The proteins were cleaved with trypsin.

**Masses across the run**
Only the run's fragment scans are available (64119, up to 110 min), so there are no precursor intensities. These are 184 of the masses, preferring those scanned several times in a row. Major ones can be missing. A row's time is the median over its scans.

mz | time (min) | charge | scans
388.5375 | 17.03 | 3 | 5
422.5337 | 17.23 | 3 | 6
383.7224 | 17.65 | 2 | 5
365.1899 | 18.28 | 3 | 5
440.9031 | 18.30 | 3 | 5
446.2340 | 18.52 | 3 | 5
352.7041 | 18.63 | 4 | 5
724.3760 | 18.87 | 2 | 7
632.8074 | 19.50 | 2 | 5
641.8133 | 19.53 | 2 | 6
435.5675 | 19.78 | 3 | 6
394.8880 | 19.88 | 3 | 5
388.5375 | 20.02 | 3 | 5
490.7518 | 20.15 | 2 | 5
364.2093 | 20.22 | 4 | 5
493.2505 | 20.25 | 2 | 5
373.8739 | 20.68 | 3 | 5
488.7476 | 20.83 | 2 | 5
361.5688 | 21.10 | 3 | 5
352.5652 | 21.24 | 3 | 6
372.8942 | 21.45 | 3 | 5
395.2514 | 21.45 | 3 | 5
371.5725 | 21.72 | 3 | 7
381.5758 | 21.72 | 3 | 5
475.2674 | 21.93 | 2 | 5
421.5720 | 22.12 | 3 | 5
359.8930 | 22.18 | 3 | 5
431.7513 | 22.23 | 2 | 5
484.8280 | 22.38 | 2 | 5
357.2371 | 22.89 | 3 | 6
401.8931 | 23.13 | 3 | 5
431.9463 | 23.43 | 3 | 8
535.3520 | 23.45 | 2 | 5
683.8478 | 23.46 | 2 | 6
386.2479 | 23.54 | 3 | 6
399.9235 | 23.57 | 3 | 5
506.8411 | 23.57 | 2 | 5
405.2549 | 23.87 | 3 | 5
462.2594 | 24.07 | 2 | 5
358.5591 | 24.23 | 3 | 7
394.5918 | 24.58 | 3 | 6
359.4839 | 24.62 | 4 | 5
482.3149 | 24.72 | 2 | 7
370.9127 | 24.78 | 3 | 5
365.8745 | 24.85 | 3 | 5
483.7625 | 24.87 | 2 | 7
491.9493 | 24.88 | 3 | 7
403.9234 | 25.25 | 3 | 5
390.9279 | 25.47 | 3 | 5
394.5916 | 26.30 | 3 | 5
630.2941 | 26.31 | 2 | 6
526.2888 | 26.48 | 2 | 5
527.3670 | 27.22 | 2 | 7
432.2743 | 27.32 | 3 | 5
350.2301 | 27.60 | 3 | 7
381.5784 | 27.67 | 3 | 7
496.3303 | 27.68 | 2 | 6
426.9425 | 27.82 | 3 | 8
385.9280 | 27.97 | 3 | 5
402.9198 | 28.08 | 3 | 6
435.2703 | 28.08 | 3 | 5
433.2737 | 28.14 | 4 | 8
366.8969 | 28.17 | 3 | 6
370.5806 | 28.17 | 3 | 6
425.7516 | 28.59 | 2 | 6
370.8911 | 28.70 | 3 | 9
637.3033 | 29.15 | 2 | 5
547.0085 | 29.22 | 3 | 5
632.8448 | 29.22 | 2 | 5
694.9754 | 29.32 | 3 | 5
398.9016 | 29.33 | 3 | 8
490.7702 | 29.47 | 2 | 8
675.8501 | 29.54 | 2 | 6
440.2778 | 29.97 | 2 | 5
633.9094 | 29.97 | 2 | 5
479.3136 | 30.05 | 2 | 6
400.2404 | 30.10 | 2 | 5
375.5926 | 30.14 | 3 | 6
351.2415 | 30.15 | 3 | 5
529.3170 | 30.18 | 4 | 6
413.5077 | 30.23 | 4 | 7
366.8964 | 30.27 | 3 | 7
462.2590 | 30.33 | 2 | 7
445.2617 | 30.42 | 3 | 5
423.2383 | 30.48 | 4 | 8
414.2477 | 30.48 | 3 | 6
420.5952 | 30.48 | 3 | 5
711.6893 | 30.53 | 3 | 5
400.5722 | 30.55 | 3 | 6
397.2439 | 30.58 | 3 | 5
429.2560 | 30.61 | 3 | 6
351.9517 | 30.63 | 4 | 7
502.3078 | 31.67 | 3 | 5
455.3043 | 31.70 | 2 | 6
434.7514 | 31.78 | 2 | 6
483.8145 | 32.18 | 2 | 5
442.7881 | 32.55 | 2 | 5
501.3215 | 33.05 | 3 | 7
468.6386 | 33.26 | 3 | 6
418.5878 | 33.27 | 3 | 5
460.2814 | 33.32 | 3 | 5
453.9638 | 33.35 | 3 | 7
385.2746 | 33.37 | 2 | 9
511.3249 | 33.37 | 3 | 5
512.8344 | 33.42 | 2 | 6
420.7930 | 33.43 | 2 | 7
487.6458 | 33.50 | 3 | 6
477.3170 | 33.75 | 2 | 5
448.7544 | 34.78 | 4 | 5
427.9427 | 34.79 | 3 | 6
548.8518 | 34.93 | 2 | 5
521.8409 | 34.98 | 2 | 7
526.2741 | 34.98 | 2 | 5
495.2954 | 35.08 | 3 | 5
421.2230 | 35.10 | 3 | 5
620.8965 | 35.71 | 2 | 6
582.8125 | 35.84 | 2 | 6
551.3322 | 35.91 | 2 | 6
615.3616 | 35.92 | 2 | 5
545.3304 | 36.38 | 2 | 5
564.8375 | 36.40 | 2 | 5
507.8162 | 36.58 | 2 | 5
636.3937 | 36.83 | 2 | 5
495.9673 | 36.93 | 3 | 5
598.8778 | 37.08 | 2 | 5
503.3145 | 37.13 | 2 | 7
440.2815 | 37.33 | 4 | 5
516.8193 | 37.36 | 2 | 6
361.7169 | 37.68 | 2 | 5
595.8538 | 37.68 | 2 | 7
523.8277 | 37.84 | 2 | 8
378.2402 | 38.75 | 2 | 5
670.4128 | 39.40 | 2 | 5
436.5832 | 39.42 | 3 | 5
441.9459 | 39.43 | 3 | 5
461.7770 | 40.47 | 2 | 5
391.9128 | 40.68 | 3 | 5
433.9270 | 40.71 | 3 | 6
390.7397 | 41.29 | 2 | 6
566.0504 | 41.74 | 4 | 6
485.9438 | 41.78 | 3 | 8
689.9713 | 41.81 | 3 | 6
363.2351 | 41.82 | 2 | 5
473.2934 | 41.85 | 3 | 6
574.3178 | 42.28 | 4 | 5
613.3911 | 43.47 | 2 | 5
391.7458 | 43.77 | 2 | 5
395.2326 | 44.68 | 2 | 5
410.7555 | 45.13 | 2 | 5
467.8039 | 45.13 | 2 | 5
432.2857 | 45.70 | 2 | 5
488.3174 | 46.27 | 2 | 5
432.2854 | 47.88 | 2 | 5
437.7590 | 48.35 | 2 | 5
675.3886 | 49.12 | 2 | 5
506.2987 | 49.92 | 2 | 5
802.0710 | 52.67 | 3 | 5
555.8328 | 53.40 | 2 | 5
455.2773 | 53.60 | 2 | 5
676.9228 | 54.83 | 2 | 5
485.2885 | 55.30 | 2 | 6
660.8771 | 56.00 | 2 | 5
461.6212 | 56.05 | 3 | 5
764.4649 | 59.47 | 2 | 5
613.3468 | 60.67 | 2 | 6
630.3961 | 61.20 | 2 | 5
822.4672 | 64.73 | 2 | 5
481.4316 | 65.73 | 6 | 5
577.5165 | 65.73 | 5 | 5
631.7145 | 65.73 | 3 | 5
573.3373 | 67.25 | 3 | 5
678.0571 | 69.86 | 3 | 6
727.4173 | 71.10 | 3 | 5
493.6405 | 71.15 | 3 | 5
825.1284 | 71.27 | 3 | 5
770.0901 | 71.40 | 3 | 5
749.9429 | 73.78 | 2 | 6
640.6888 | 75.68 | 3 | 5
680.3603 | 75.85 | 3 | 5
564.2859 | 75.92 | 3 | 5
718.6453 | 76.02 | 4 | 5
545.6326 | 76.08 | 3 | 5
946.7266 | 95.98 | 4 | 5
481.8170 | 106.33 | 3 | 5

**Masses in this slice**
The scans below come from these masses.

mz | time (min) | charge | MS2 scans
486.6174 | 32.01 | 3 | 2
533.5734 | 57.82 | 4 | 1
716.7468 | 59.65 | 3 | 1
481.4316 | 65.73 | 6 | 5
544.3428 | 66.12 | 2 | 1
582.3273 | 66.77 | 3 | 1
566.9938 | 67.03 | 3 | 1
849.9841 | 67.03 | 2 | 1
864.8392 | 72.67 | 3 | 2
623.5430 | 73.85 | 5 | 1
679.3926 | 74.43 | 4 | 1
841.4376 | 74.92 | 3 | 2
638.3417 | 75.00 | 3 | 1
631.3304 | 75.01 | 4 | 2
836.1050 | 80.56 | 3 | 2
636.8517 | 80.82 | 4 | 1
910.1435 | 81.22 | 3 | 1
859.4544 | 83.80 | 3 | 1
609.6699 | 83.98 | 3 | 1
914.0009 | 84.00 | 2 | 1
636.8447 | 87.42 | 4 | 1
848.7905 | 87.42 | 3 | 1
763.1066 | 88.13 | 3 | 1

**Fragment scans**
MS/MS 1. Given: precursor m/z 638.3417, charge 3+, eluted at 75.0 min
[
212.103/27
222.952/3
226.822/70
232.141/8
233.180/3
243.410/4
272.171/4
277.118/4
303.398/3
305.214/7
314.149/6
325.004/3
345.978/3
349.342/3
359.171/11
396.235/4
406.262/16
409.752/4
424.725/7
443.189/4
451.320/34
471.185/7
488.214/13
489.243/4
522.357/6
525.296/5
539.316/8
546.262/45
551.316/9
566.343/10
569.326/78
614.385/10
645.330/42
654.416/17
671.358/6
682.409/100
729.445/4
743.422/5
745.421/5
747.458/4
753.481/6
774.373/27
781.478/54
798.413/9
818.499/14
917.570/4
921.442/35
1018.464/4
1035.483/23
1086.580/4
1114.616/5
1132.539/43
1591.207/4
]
Best hit: [TMTpro]-TYLVPNFEVGQEGR (very strong)
Ion assignments:
ion	m/z
b3	682.409
b2	569.326
b4	781.478
y5	546.262
y10	1132.539
y6	645.330
y8	921.442
int(PN)	212.103
y7	774.373
y9	1035.483
a3	654.416
b1	406.262
int(PNFE)	488.214
int(PNF)	359.171
b2-18	551.316
y2	232.141
cleaved tag	305.214
a4	753.481
y9-17	1018.464
y4	489.243
int(FE)	277.118

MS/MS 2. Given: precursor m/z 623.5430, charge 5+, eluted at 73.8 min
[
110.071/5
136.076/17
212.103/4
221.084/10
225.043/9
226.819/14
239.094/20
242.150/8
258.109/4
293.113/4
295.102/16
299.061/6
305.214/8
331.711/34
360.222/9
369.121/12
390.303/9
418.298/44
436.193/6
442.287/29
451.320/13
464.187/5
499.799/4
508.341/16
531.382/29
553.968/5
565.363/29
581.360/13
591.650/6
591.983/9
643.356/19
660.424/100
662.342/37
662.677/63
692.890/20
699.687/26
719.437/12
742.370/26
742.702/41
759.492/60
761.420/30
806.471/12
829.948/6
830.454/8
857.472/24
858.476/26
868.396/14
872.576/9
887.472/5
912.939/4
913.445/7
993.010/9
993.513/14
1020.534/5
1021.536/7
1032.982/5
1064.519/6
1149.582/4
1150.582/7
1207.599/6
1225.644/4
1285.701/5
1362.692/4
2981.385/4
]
Best hit: [TMTpro]-ILEVLQEPDNHHVSAEDLYK[TMTpro]R (very strong)
Ion assignments:
ion	m/z
b3	660.424
y14^3 isotope	662.677
b4	759.492
b1	418.298
y14^3	662.342
y10^2	761.420
y4^2	442.287
b2	531.382
y9^2	692.890
y8^2	643.356
imm(Y)	136.076
y14^2 isotope	993.513
b5	872.576
a1	390.303
y14^2	993.010
y12^3 isotope	591.983
int(LQ)	242.150
y11^2 isotope	830.454
cleaved tag	305.214
y12^3	591.650
y11^2	829.948
imm(H)	110.071
int(PDNH)	464.187
y8	1285.701
y5^2	499.799
int(QE)	258.109
Likely interfering peptide: [TMTpro]-IYFEYEGPGGK[TMTpro] (3+, m/z 623.34): y1 451.320, y2 508.341, y3 565.363, b2 581.360, y5 719.437, b4 857.472, b5 1020.534, b6 1149.582

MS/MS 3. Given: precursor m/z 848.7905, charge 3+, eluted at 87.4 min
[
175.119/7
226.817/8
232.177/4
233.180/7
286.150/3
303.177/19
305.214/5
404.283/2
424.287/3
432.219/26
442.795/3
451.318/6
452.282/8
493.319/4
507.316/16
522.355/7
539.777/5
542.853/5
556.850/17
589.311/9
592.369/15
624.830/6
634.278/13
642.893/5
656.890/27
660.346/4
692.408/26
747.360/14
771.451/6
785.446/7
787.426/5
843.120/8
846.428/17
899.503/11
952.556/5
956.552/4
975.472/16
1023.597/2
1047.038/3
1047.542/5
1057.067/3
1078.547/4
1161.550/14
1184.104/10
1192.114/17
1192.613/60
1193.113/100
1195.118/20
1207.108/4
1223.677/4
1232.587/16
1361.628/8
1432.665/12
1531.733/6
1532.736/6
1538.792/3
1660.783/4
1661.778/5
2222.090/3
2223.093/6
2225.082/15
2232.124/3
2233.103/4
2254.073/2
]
Best hit: [TMTpro]-FK[TMTpro]EVAEAWEVLSDEQR (very strong)
Ion assignments:
ion	m/z
b6^2	656.890
b7^2	692.408
y3	432.219
y2	303.177
y7	846.428
b4^2	556.850
y10	1232.587
b3^2	507.316
y8	975.472
b5^2	592.369
y6	747.360
y9	1161.550
y5	634.278
y12	1432.665
b10^2	899.503
y11	1361.628
b1	452.282
parent-17^3	843.120
b8^2	785.446
y1	175.119
y13 isotope	1532.736
y13	1531.733
y14 isotope	1661.778
cleaved tag	305.214
y15^2 isotope	1047.542
y14	1660.783
a1	424.287
y15^2	1047.038
b2^2	442.795
y2-17	286.150
b13^2	1057.067

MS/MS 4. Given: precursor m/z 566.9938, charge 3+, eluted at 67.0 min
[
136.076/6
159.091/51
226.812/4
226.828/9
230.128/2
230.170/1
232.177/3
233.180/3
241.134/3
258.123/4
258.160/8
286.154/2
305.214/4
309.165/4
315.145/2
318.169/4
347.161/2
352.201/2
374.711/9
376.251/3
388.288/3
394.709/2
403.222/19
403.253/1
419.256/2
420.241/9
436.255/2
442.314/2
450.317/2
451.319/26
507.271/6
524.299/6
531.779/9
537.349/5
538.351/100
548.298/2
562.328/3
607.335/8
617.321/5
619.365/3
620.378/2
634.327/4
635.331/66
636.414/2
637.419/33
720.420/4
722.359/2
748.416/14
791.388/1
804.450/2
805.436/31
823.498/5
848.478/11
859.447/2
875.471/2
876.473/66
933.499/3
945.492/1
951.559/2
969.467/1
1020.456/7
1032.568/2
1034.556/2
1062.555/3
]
Best hit: [TMTpro]-DSQIGAWVSK[TMTpro] (very strong)
Ion assignments:
ion	m/z
y2	538.351
b3	635.331
b6	876.473
imm(W)	159.091
y3	637.419
b5	805.436
y1	451.319
b4	748.416
a6	848.478
b1	420.241
int(WV-28)	258.160
a3	607.335
b2	507.271
y4	823.498
b3-18	617.321
cleaved tag	305.214
a4	720.420
int(AW)	258.123
b7	1062.555
b6-17	859.447
int(GAW)	315.145
a7	1034.556
y6	951.559
int(WV)	286.154
int(AW-28)	230.128

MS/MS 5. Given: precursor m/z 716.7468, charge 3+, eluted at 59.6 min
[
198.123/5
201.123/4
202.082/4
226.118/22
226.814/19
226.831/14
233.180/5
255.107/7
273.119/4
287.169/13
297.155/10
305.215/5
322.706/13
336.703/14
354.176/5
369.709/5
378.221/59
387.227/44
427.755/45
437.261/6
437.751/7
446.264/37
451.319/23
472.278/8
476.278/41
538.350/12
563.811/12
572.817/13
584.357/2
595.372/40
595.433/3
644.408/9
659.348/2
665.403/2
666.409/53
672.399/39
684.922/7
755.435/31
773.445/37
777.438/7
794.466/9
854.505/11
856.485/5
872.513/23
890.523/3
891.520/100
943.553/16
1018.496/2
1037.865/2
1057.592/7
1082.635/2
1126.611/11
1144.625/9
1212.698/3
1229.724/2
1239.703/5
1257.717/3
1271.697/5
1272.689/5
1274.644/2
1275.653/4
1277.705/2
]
Best hit: [TMTpro]-GNPVTVANSIPQAGSK[TMTpro] (very strong)
Ion assignments:
ion	m/z
y6	891.520
y4	666.409
b2	476.278
y3	595.372
b4	672.399
b5	773.445
y6^2	446.264
b5-18	755.435
y1	451.319
b6	872.513
int(PQ)	226.118
b7	943.553
y2	538.350
b9-18	1126.611
b6-18	854.505
int(PQA)	297.155
y5	794.466
b9	1144.625
a4	644.408
b8	1057.592
int(ANS-18)	255.107
y6-17^2	437.751
y5-17	777.438
y6-18^2	437.261
cleaved tag	305.215
int(PQ-28)	198.123
int(PQAG)	354.176
b10-18	1239.703
int(ANS)	273.119
int(VT)	201.123
int(NS)	202.082
b10	1257.717

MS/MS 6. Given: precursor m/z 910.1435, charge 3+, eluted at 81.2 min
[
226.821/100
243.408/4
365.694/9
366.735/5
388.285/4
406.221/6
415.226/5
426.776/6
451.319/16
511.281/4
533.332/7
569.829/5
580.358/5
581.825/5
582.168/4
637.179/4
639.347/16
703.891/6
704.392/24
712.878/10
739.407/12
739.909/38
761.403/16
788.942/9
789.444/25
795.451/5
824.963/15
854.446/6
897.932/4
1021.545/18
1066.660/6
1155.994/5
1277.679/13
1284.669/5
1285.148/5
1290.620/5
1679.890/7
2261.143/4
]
Best hit: [TMTpro]-IGTRFPADDFPWPENTEK[TMTpro] (very strong)
Ion assignments:
ion	m/z
y6	1021.545
b9^2	639.347
y1	451.319
b11^2	761.403
b9	1277.679
b10^2	712.878
b12^2	854.446
y4	795.451
y2	580.358
b4^2	366.735
b8^2	581.825
y6^2	511.281

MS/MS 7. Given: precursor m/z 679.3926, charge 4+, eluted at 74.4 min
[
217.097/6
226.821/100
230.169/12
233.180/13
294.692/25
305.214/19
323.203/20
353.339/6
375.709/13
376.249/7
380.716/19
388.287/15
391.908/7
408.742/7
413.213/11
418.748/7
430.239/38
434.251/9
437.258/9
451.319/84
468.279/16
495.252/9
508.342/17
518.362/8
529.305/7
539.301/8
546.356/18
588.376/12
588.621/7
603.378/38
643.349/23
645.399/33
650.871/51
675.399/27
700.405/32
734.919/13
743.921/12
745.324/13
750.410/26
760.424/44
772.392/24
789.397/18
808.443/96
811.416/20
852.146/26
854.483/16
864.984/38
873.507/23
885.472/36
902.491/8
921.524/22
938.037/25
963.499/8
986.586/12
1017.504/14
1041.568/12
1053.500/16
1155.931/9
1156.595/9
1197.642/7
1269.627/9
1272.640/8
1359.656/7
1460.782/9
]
Best hit: [TMTpro]-YLDDK[TMTpro]GVSEILIN[Deamidated]GHK[TMTpro] (very strong)
Ion assignments:
ion	m/z
b9^2	808.443
y1	451.319
b6^2	650.871
y4	760.424
b10^2	864.984
y3	645.399
b7^2	700.405
y2^2	294.692
y5	873.507
b11^2	921.524
y3^2	323.203
b4	811.416
cleaved tag	305.214
y4^2	380.716
b1	468.279
b8-18^2	734.919
b8^2	743.921
y6	986.586
y2	588.376
y5^2	437.258

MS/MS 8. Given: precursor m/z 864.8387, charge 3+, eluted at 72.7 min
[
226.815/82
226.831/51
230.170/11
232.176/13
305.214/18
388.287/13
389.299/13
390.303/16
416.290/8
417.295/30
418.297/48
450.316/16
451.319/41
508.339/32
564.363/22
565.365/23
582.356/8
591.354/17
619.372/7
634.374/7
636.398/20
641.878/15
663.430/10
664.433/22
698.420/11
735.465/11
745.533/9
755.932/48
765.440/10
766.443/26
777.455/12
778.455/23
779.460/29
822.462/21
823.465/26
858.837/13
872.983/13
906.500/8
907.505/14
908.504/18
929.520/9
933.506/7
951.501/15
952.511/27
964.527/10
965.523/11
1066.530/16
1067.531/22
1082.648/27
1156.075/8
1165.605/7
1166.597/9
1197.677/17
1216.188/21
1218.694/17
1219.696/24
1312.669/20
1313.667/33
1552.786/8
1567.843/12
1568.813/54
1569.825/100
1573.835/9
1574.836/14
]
Best hit: [TMTpro]-SEIK[TMTpro]DTIN[Deamidated]SFLVQGK[TMTpro] (very strong)
Ion assignments:
ion	m/z
b8^2	755.932
y1	451.319
y2	508.339
y7	1082.648
y3	636.398
cleaved tag	305.214
b5^2	591.354
y8	1197.677
b6^2	641.878
parent-18^3	858.837
b10^2	872.983
y4	735.465
b7^2	698.420
b11^2	929.520
b3	634.374
y3-17	619.372

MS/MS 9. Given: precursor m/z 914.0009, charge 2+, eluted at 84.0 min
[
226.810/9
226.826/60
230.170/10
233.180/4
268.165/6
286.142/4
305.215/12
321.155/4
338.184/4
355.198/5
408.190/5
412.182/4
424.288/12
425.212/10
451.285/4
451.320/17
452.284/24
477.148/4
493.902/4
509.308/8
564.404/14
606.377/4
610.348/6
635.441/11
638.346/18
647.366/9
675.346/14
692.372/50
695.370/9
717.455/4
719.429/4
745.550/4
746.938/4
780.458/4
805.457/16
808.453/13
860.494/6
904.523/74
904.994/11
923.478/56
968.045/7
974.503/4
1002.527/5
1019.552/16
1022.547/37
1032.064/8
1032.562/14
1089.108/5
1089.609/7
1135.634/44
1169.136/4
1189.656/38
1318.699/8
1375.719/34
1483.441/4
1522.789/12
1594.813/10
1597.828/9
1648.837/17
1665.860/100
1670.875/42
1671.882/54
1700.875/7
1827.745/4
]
Best hit: [TMTpro]-FGEGLDVIPAVSYR (very strong)
Ion assignments:
ion	m/z
y8	904.523
b6	923.478
y6	692.372
b8	1135.634
y11	1189.656
b7	1022.547
y13	1375.719
b1	452.284
b3	638.346
y7	805.457
y9	1019.552
y6-17	675.346
b5	808.453
cleaved tag	305.215
a1	424.288
parent-18^2	904.994
y3	425.212
b4	695.370
b2	509.308
y12	1318.699
a3	610.348
int(PAV)	268.165
y3-17	408.190
y9-17	1002.527
int(PAVS)	355.198
y2-17	321.155
y2	338.184
int(GLD)	286.142
a5	780.458

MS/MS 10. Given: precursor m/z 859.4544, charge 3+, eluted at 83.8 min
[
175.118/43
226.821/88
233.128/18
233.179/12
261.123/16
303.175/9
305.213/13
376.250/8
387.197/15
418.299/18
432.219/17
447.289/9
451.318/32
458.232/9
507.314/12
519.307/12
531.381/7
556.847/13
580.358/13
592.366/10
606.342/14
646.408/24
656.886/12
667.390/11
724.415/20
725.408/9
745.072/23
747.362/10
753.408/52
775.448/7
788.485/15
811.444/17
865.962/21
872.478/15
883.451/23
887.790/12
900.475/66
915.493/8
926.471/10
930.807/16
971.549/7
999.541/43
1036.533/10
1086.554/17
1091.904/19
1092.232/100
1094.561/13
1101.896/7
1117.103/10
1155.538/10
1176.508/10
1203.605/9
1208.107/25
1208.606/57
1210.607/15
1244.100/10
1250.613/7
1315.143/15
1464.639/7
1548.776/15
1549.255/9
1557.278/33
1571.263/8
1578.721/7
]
Best hit: [TMTpro]-FK[TMTpro]EVAEAW[Dioxidation]EVLSDEQR (weak)
Ion assignments:
ion	m/z
y1	175.118
b9^2	865.962
y3	432.219
cleaved tag	305.213
b4^2	556.847
b3^2	507.314
b6^2	656.886
y9-17	1176.508
b5^2	592.366
y6	747.362
y2	303.175
b10^2	915.493
y12	1464.639

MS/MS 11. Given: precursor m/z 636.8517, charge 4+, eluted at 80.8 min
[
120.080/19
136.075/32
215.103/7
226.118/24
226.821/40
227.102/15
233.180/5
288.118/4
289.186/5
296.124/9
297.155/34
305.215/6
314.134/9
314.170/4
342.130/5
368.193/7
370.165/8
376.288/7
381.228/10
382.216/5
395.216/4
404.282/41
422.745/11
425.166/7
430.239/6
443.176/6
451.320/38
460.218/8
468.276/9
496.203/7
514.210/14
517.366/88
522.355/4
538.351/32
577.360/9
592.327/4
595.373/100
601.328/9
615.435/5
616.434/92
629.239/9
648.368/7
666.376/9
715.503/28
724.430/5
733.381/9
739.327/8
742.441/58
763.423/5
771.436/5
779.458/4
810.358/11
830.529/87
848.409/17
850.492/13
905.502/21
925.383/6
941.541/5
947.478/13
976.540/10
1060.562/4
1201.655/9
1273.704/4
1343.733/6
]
Best hit: [TMTpro]-VIVVDPESEAPQAYFGSK[TMTpro] (very strong)
Ion assignments:
ion	m/z
y3	595.373
b3	616.434
b2	517.366
b5	830.529
y4	742.441
b1	404.282
y1	451.320
int(APQ)	297.155
y2	538.351
imm(Y)	136.075
b4	715.503
int(PQ)	226.118
y5	905.502
imm(F)	120.080
int(PE)	227.102
int(PESEA)	514.210
y6	976.540
y3-18	577.360
y8^2	601.328
y8	1201.655
int(PES-18)	296.124
int(PES)	314.134
int(PQAY)	460.218
int(APQA)	368.193
int(VD)	215.103
a1	376.288
int(PESE)	443.176
cleaved tag	305.215
b10	1343.733
y4-18	724.430
int(DPE)	342.130
y3-18^2	289.186
int(VVD)	314.170
int(SEA)	288.118
y8-18^2	592.327
Likely interfering peptide: [TMTpro]-YPTLALVDSTQELR (3+, m/z 637.36): b3 666.376, y6 733.381, b4 779.458, y7 848.409, b5 850.492, y8 947.478, y9 1060.562

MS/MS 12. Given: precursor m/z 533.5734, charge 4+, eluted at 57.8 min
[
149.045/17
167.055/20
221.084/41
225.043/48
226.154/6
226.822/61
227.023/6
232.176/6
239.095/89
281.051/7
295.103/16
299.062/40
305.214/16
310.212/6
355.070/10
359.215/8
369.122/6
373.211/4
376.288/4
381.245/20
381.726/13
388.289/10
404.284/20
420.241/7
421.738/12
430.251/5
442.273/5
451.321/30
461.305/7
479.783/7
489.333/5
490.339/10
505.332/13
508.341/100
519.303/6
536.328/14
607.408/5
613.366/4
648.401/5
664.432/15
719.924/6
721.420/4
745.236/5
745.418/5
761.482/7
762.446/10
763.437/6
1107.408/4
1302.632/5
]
Best hit: TK[TMTpro]NNPVLIGEPGVGK[TMTpro] (very strong)
Ion assignments:
ion	m/z
y2	508.341
y1	451.321
y5^2	381.245
cleaved tag	305.214
y4	664.432
b7^2	536.328
b4^2	381.726
b5-17^2	421.738
b4	762.446
y5	761.482
b6^2	479.783
int(PVL)	310.212
y3	607.408
b4-17	745.418
b5^2	430.251
b3	648.401
b4-17^2	373.211

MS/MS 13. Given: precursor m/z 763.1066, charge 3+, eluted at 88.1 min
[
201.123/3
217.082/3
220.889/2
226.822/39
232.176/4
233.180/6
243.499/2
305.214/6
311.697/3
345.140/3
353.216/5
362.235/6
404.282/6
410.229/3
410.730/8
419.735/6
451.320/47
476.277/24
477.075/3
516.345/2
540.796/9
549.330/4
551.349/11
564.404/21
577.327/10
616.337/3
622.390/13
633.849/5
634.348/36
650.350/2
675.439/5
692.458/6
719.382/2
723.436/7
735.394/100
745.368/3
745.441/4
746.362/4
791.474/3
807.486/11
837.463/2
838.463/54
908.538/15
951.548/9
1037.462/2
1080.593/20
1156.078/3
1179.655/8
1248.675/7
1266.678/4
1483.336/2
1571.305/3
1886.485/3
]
Best hit: [TMTpro]-VFATDLEVSLTDQIK[TMTpro] (very strong)
Ion assignments:
ion	m/z
b5	838.463
y1	451.320
y2	564.404
b7	1080.593
y5	908.538
b3	622.390
y4	807.486
b2	551.349
b6	951.548
b8	1179.655
b9-18	1248.675
b4	723.436
cleaved tag	305.214
b1	404.282
y3	692.458
y3-17	675.439
b9	1266.678
int(TD)	217.082
int(SL)	201.123
int(TDQ)	345.140

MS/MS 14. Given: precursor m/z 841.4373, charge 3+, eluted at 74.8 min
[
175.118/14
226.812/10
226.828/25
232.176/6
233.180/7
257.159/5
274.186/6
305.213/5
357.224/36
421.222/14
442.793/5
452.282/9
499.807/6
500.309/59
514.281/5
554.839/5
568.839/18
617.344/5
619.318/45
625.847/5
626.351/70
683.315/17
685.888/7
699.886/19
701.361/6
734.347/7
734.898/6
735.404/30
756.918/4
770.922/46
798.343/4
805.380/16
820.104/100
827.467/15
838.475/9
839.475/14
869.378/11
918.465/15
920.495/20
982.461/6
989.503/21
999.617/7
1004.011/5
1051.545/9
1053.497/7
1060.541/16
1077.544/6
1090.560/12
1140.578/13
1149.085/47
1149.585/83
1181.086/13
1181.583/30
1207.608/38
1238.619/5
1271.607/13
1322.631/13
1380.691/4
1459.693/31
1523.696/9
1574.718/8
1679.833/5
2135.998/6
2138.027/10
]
Best hit: [TMTpro]-FK[TMTpro]DHDFAAIADFDM[Oxidation]VR (very strong)
Ion assignments:
ion	m/z
parent-64^3	820.104
b5^2	626.351
b3^2	500.309
b8^2	770.922
y5-64	619.318
y11-64	1207.608
y3-64	357.224
y13-64	1459.693
b7^2	735.404
y9-64	989.503
b11^2	920.495
b6^2	699.886
b4^2	568.839
y5	683.315
y10-64	1060.541
y7-64	805.380
b9^2	827.467
y8-64	918.465
y1	175.118
y3	421.222
y12-64	1322.631
y11	1271.607
y7	869.378
b13^2	1051.545
y13	1523.696
b1	452.282
y14-64	1574.718
y9	1053.497
y6-64	734.347
b3	999.617
y2	274.186
y8	982.461
cleaved tag	305.213
b5-18^2	617.344
b2^2	442.793
y2-17	257.159
y6	798.343

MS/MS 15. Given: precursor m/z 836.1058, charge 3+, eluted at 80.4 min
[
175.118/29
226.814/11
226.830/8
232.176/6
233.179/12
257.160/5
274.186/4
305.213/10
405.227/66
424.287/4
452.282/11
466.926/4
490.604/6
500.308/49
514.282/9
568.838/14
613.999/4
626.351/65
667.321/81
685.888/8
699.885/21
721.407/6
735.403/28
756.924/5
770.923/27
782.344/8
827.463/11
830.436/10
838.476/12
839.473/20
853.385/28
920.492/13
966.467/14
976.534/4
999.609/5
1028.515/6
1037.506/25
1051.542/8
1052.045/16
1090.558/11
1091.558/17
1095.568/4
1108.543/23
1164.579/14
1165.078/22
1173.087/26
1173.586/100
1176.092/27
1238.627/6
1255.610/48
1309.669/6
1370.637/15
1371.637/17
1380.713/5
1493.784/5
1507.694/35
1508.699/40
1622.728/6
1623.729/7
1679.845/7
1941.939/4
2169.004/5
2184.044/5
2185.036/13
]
Compared with scan 14, the neutral mass is about 15.99 Da lighter. The peaks in common include scan 14's b6^2, b7^2, b8^2, b9^2, b11^2, b13^2, y1 and y2. Shifted by that mass: scan 14's y3 to 405.227, y5 to 667.321, y6 to 782.344, y7 to 853.385, y8 to 966.467.
Best hit: [TMTpro]-FK[TMTpro]DHDFAAIADFDMVR (very strong)
Ion assignments:
ion	m/z
y5	667.321
y3	405.227
b5^2	626.351
b3^2	500.308
y11	1255.610
y13 isotope	1508.699
y13	1507.694
y1	175.118
b7^2	735.403
y7	853.385
b8^2	770.923
y9	1037.506
y10	1108.543
b6^2	699.885
y12 isotope	1371.637
b13^2 isotope	1052.045
y12	1370.637
b4^2	568.838
y8	966.467
b11^2	920.492
b1	452.282
b9^2	827.463
cleaved tag	305.213
parent-17^3	830.436
y6	782.344
b13^2	1051.542
y14 isotope	1623.729
y14	1622.728
y2-17	257.160
b3	999.609
a1	424.287
y2	274.186

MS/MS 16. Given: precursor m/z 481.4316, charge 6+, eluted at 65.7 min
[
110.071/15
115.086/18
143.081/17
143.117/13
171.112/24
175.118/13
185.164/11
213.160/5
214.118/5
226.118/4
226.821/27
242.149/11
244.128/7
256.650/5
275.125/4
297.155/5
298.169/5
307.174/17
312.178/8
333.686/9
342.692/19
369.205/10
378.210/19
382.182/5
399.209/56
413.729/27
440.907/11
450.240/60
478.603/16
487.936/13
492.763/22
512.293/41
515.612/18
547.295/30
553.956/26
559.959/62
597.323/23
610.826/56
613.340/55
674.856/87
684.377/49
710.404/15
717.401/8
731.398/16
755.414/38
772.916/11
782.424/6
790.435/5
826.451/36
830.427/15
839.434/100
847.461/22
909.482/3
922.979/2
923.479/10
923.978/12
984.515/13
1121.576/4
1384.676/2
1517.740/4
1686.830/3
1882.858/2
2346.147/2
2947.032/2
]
Best hit: [TMTpro]-YELHHHVQITDPAIVAAATLSHR (very strong)
Ion assignments:
ion	m/z
b11^2	839.434
b8^2	674.856
b11^3	559.959
b8^3	450.240
b7^2	610.826
y3	399.209
y5	613.340
y6	684.377
y4	512.293
y7	755.414
y8	826.451
y8^2	413.729
int(VA)	171.112
b2	597.323
b5^2	492.763
b4	847.461
y6^2	342.692
y7^2	378.210
int(AA-28)	115.086
int(AA)	143.081
y5^2	307.174
b9^2	731.398
imm(H)	110.071
b11-18^2	830.427
b3	710.404
b5	984.515
y1	175.118
int(VA-28)	143.117
b9^3	487.936
b13^2 isotope	923.978
int(IV-28)	185.164
int(QI)	242.149
b10-18^2	772.916
y7-18^2	369.205
b13^2	923.479
y6-18^2	333.686
y2	312.178
int(AAT)	244.128
int(IV)	213.160
y3-17	382.182
int(AAA)	214.118
y5-18^2	298.169
y4^2	256.650
int(HH)	275.125
int(AAT-18)	226.118
b6	1121.576

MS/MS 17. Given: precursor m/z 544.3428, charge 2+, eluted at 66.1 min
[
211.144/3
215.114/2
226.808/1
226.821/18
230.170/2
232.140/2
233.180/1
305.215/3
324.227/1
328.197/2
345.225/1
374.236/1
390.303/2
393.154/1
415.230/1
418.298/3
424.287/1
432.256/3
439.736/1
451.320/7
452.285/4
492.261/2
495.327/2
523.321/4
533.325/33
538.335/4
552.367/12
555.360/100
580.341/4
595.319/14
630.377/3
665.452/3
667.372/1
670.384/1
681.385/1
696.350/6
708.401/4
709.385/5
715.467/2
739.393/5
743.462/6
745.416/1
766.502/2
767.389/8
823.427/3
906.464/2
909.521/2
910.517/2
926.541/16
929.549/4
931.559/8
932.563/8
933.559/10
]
Best hit: [TMTpro]-LDPLIGR (weak) / [TMTpro]-IDPLIGR (weak)
Ion assignments (best match):
ion	m/z
y5	555.360
b2	533.325
b4	743.462
y5-17	538.335
b3	630.377
b1	418.298
int(PL)	211.144
cleaved tag	305.215
y3-17	328.197
a4	715.467
y2-17	215.114
y2	232.140
a1	390.303
y3	345.225
int(PLI)	324.227
y6	670.384
Likely interfering peptide: [TMTpro]-FAGENTIYGSIR (3+, m/z 544.63): y4 432.256, b2 523.321, b3 580.341, y5 595.319, y6 708.401, b4 709.385, b5 823.427

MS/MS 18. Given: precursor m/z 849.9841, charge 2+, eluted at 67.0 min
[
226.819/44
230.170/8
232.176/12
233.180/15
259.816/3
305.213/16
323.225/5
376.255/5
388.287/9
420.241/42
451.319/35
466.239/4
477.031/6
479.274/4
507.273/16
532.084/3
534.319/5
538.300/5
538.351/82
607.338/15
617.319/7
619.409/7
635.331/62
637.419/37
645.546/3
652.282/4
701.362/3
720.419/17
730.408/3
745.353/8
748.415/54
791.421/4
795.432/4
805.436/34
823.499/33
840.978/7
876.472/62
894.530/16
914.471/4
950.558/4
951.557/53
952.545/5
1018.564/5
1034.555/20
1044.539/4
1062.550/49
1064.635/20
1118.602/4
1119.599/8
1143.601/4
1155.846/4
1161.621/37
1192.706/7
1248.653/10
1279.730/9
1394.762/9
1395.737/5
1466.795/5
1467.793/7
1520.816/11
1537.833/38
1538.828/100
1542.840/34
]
Same neutral mass as scan 4, in a different charge state and at about the same time. Shared peaks include scan 4's b5, b6, b7, y1, y2, y3, y4 and y6.
Best hit: [TMTpro]-DSQIGAWVSK[TMTpro] (very strong)
Ion assignments:
ion	m/z
y2	538.351
b3	635.331
b6	876.472
b4	748.415
y6	951.557
b7	1062.550
b1	420.241
b8	1161.621
y3	637.419
y1	451.319
b5	805.436
y4	823.499
a7	1034.555
y7	1064.635
a4	720.419
cleaved tag	305.213
y5	894.530
b2	507.273
a3	607.338
b9	1248.653
y9	1279.730
y8	1192.706
b3-18	617.319
y3-18	619.409
parent-18^2	840.978
b7-18	1044.539
a2	479.274
b8-18	1143.601
b4-18	730.408

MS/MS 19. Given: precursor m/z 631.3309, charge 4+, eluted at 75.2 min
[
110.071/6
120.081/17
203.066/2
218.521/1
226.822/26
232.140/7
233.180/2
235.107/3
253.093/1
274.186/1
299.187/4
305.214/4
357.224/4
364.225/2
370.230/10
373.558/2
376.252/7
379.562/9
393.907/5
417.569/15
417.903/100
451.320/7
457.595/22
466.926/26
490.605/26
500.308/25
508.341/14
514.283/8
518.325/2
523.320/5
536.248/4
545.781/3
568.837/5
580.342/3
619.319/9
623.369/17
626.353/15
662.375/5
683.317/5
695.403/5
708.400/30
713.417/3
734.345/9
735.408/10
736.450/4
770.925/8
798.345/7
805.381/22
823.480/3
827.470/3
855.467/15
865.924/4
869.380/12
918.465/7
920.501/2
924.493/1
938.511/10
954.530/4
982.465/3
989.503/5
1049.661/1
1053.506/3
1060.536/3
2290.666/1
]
Same neutral mass as scan 14, at another charge and at about the same time. Recurring here: scan 14's b9^2, b11^2, y2, y5, y6, y7, y8 and y9.
Best hit: [TMTpro]-FK[TMTpro]DHDFAAIADFDM[Oxidation]VR (very strong)
Ion assignments:
ion	m/z
b5^3	417.903
b7^3	490.605
b6^3	466.926
b3^2	500.308
y7-64	805.381
imm(F)	120.081
b5^2	626.353
y7	869.380
b7^2	735.408
b4^3	379.562
y5-64	619.319
y6-64	734.345
b8^2	770.925
b8^3	514.283
y6	798.345
y8-64	918.465
imm(H)	110.071
y5	683.317
y9-64	989.503
b4^2	568.837
y3-64	357.224
y4	536.248
cleaved tag	305.214
y8	982.465
b9^2	827.470
y10-64	1060.536
y9	1053.506
b11^2	920.501
y2	274.186
int(DH)	253.093

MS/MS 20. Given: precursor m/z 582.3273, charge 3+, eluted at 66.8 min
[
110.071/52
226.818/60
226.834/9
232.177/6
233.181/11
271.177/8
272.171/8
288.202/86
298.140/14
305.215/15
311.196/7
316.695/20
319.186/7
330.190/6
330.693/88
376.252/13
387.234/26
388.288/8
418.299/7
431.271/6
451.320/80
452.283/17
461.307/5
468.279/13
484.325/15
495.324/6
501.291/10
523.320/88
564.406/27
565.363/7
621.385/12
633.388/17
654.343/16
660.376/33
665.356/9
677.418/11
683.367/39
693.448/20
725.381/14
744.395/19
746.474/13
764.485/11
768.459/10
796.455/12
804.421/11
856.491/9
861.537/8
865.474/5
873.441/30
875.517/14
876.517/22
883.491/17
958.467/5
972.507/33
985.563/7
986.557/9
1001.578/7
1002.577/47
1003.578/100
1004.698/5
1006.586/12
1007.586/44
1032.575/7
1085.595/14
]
Best hit: [TMTpro]-FAHLVENQVDLR (very strong)
Ion assignments:
ion	m/z
b2	523.320
b3^2	330.693
y2	288.202
imm(H)	110.071
b3	660.376
y8	972.507
y7	873.441
b4^2	387.234
y6	744.395
b1	452.283
cleaved tag	305.215
y9	1085.595
b6^2	501.291
y2-17	271.177
b6	1001.578
a2	495.324
Likely interfering peptide: [TMTpro]-AYDAYSFHVLPR (3+, m/z 581.64): y2 272.171, y4 484.325, y5 621.385, b3 654.343, b4 725.381

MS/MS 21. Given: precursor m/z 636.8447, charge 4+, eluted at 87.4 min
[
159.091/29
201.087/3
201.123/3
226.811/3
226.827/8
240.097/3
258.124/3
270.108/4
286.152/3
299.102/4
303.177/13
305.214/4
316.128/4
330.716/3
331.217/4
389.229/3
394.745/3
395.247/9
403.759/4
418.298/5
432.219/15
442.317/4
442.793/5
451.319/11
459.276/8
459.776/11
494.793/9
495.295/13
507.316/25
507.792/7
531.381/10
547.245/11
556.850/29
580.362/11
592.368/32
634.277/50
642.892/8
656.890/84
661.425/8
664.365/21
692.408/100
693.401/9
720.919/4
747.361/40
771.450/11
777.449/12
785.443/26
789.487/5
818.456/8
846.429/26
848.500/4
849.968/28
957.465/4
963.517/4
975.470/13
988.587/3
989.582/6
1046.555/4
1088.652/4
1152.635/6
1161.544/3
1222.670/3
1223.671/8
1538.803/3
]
Same neutral mass as scan 3, in a different charge state and at about the same time. The peaks in common include scan 3's b8^2, y2, y3, y5, y6, y7, y8 and y9.
Best hit: [TMTpro]-FK[TMTpro]EVAEAWEVLSDEQR (very strong)
Ion assignments:
ion	m/z
b7^2	692.408
b6^2	656.890
y5	634.277
y6	747.361
b5^2	592.368
b4^2	556.850
imm(W)	159.091
b9^2	849.968
b8^2	785.443
y7	846.429
b3^2	507.316
y3	432.219
y8	975.470
y2	303.177
y4	547.245
b2^2	442.793
int(WE)	316.128
cleaved tag	305.214
y8-18	957.465
y9	1161.544
int(AW)	258.124
y2-17	286.152
int(AE)	201.087
int(LS)	201.123

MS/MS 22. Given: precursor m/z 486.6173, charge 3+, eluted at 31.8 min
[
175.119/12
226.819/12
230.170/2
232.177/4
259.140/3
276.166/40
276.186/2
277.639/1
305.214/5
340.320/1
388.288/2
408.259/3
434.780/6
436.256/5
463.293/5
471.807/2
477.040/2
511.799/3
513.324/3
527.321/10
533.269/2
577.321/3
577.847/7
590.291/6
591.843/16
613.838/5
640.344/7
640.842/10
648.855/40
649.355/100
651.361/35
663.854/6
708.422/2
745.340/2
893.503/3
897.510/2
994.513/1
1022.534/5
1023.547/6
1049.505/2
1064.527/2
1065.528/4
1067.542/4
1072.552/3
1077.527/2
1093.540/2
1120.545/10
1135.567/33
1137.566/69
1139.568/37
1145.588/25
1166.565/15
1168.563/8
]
Best hit: [TMTpro]-MK[TMTpro]GQETR (very strong)
Ion assignments:
ion	m/z
y2	276.166
b5^2	591.843
y1	175.119
b4^2	527.321
b2^2	434.780
y5	590.291
b1	436.256
b3^2	463.293
cleaved tag	305.214
y2-17	259.140
y6^2	511.799
a1	408.259
y4	533.269

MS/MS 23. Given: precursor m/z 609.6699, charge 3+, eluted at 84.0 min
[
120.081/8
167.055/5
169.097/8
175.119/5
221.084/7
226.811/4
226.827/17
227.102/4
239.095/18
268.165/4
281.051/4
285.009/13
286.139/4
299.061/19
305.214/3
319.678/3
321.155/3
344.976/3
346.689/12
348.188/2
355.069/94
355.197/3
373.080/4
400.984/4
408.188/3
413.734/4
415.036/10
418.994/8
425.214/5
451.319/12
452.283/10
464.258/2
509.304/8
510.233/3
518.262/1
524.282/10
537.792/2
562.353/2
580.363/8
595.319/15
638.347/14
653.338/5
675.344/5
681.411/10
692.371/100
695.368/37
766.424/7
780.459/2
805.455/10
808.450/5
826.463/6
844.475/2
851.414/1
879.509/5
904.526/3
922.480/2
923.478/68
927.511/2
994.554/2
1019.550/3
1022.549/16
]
Same neutral mass as scan 9, at another charge and at about the same time. Shared peaks include that scan's b5, b6, b7, y3, y6, y7, y8 and y9.
Best hit: [TMTpro]-FGEGLDVIPAVSYR (very strong)
Ion assignments:
ion	m/z
y6	692.371
b6	923.478
b4	695.368
b7	1022.549
y5	595.319
b3	638.347
y6^2	346.689
b1	452.283
y7	805.455
y4	524.282
int(PA)	169.097
b2	509.304
imm(F)	120.081
b5	808.450
y1	175.119
y3	425.214
y6-17	675.344
int(GLD)	286.139
int(PAV)	268.165
cleaved tag	305.214
y3-17	408.188
y2-17	321.155
y9	1019.550
y8	904.526
int(PAVS)	355.197
a5	780.459
a7	994.554
int(PAVSY)	518.262

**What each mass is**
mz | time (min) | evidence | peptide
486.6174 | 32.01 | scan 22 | [TMTpro]-MK[TMTpro]GQETR
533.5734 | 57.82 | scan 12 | TK[TMTpro]NNPVLIGEPGVGK[TMTpro]
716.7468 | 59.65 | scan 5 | [TMTpro]-GNPVTVANSIPQAGSK[TMTpro]
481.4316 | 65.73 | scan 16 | [TMTpro]-YELHHHVQITDPAIVAAATLSHR
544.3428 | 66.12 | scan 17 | [TMTpro]-LDPLIGR (I or L uncertain)
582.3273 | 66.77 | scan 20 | [TMTpro]-FAHLVENQVDLR
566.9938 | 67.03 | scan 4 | [TMTpro]-DSQIGAWVSK[TMTpro]
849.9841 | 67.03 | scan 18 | [TMTpro]-DSQIGAWVSK[TMTpro]
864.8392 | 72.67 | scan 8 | [TMTpro]-SEIK[TMTpro]DTIN[Deamidated]SFLVQGK[TMTpro]
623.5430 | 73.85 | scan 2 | [TMTpro]-ILEVLQEPDNHHVSAEDLYK[TMTpro]R
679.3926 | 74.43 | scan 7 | [TMTpro]-YLDDK[TMTpro]GVSEILIN[Deamidated]GHK[TMTpro]
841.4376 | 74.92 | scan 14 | [TMTpro]-FK[TMTpro]DHDFAAIADFDM[Oxidation]VR
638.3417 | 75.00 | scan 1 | [TMTpro]-TYLVPNFEVGQEGR
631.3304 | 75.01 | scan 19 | [TMTpro]-FK[TMTpro]DHDFAAIADFDM[Oxidation]VR
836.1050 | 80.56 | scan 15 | [TMTpro]-FK[TMTpro]DHDFAAIADFDMVR
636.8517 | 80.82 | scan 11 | [TMTpro]-VIVVDPESEAPQAYFGSK[TMTpro]
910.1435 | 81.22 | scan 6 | [TMTpro]-IGTRFPADDFPWPENTEK[TMTpro]
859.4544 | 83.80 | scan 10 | [TMTpro]-FK[TMTpro]EVAEAW[Dioxidation]EVLSDEQR (only a guess)
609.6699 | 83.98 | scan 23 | [TMTpro]-FGEGLDVIPAVSYR
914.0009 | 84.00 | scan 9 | [TMTpro]-FGEGLDVIPAVSYR
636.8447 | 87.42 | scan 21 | [TMTpro]-FK[TMTpro]EVAEAWEVLSDEQR
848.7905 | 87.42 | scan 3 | [TMTpro]-FK[TMTpro]EVAEAWEVLSDEQR
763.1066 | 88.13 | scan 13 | [TMTpro]-VFATDLEVSLTDQIK[TMTpro]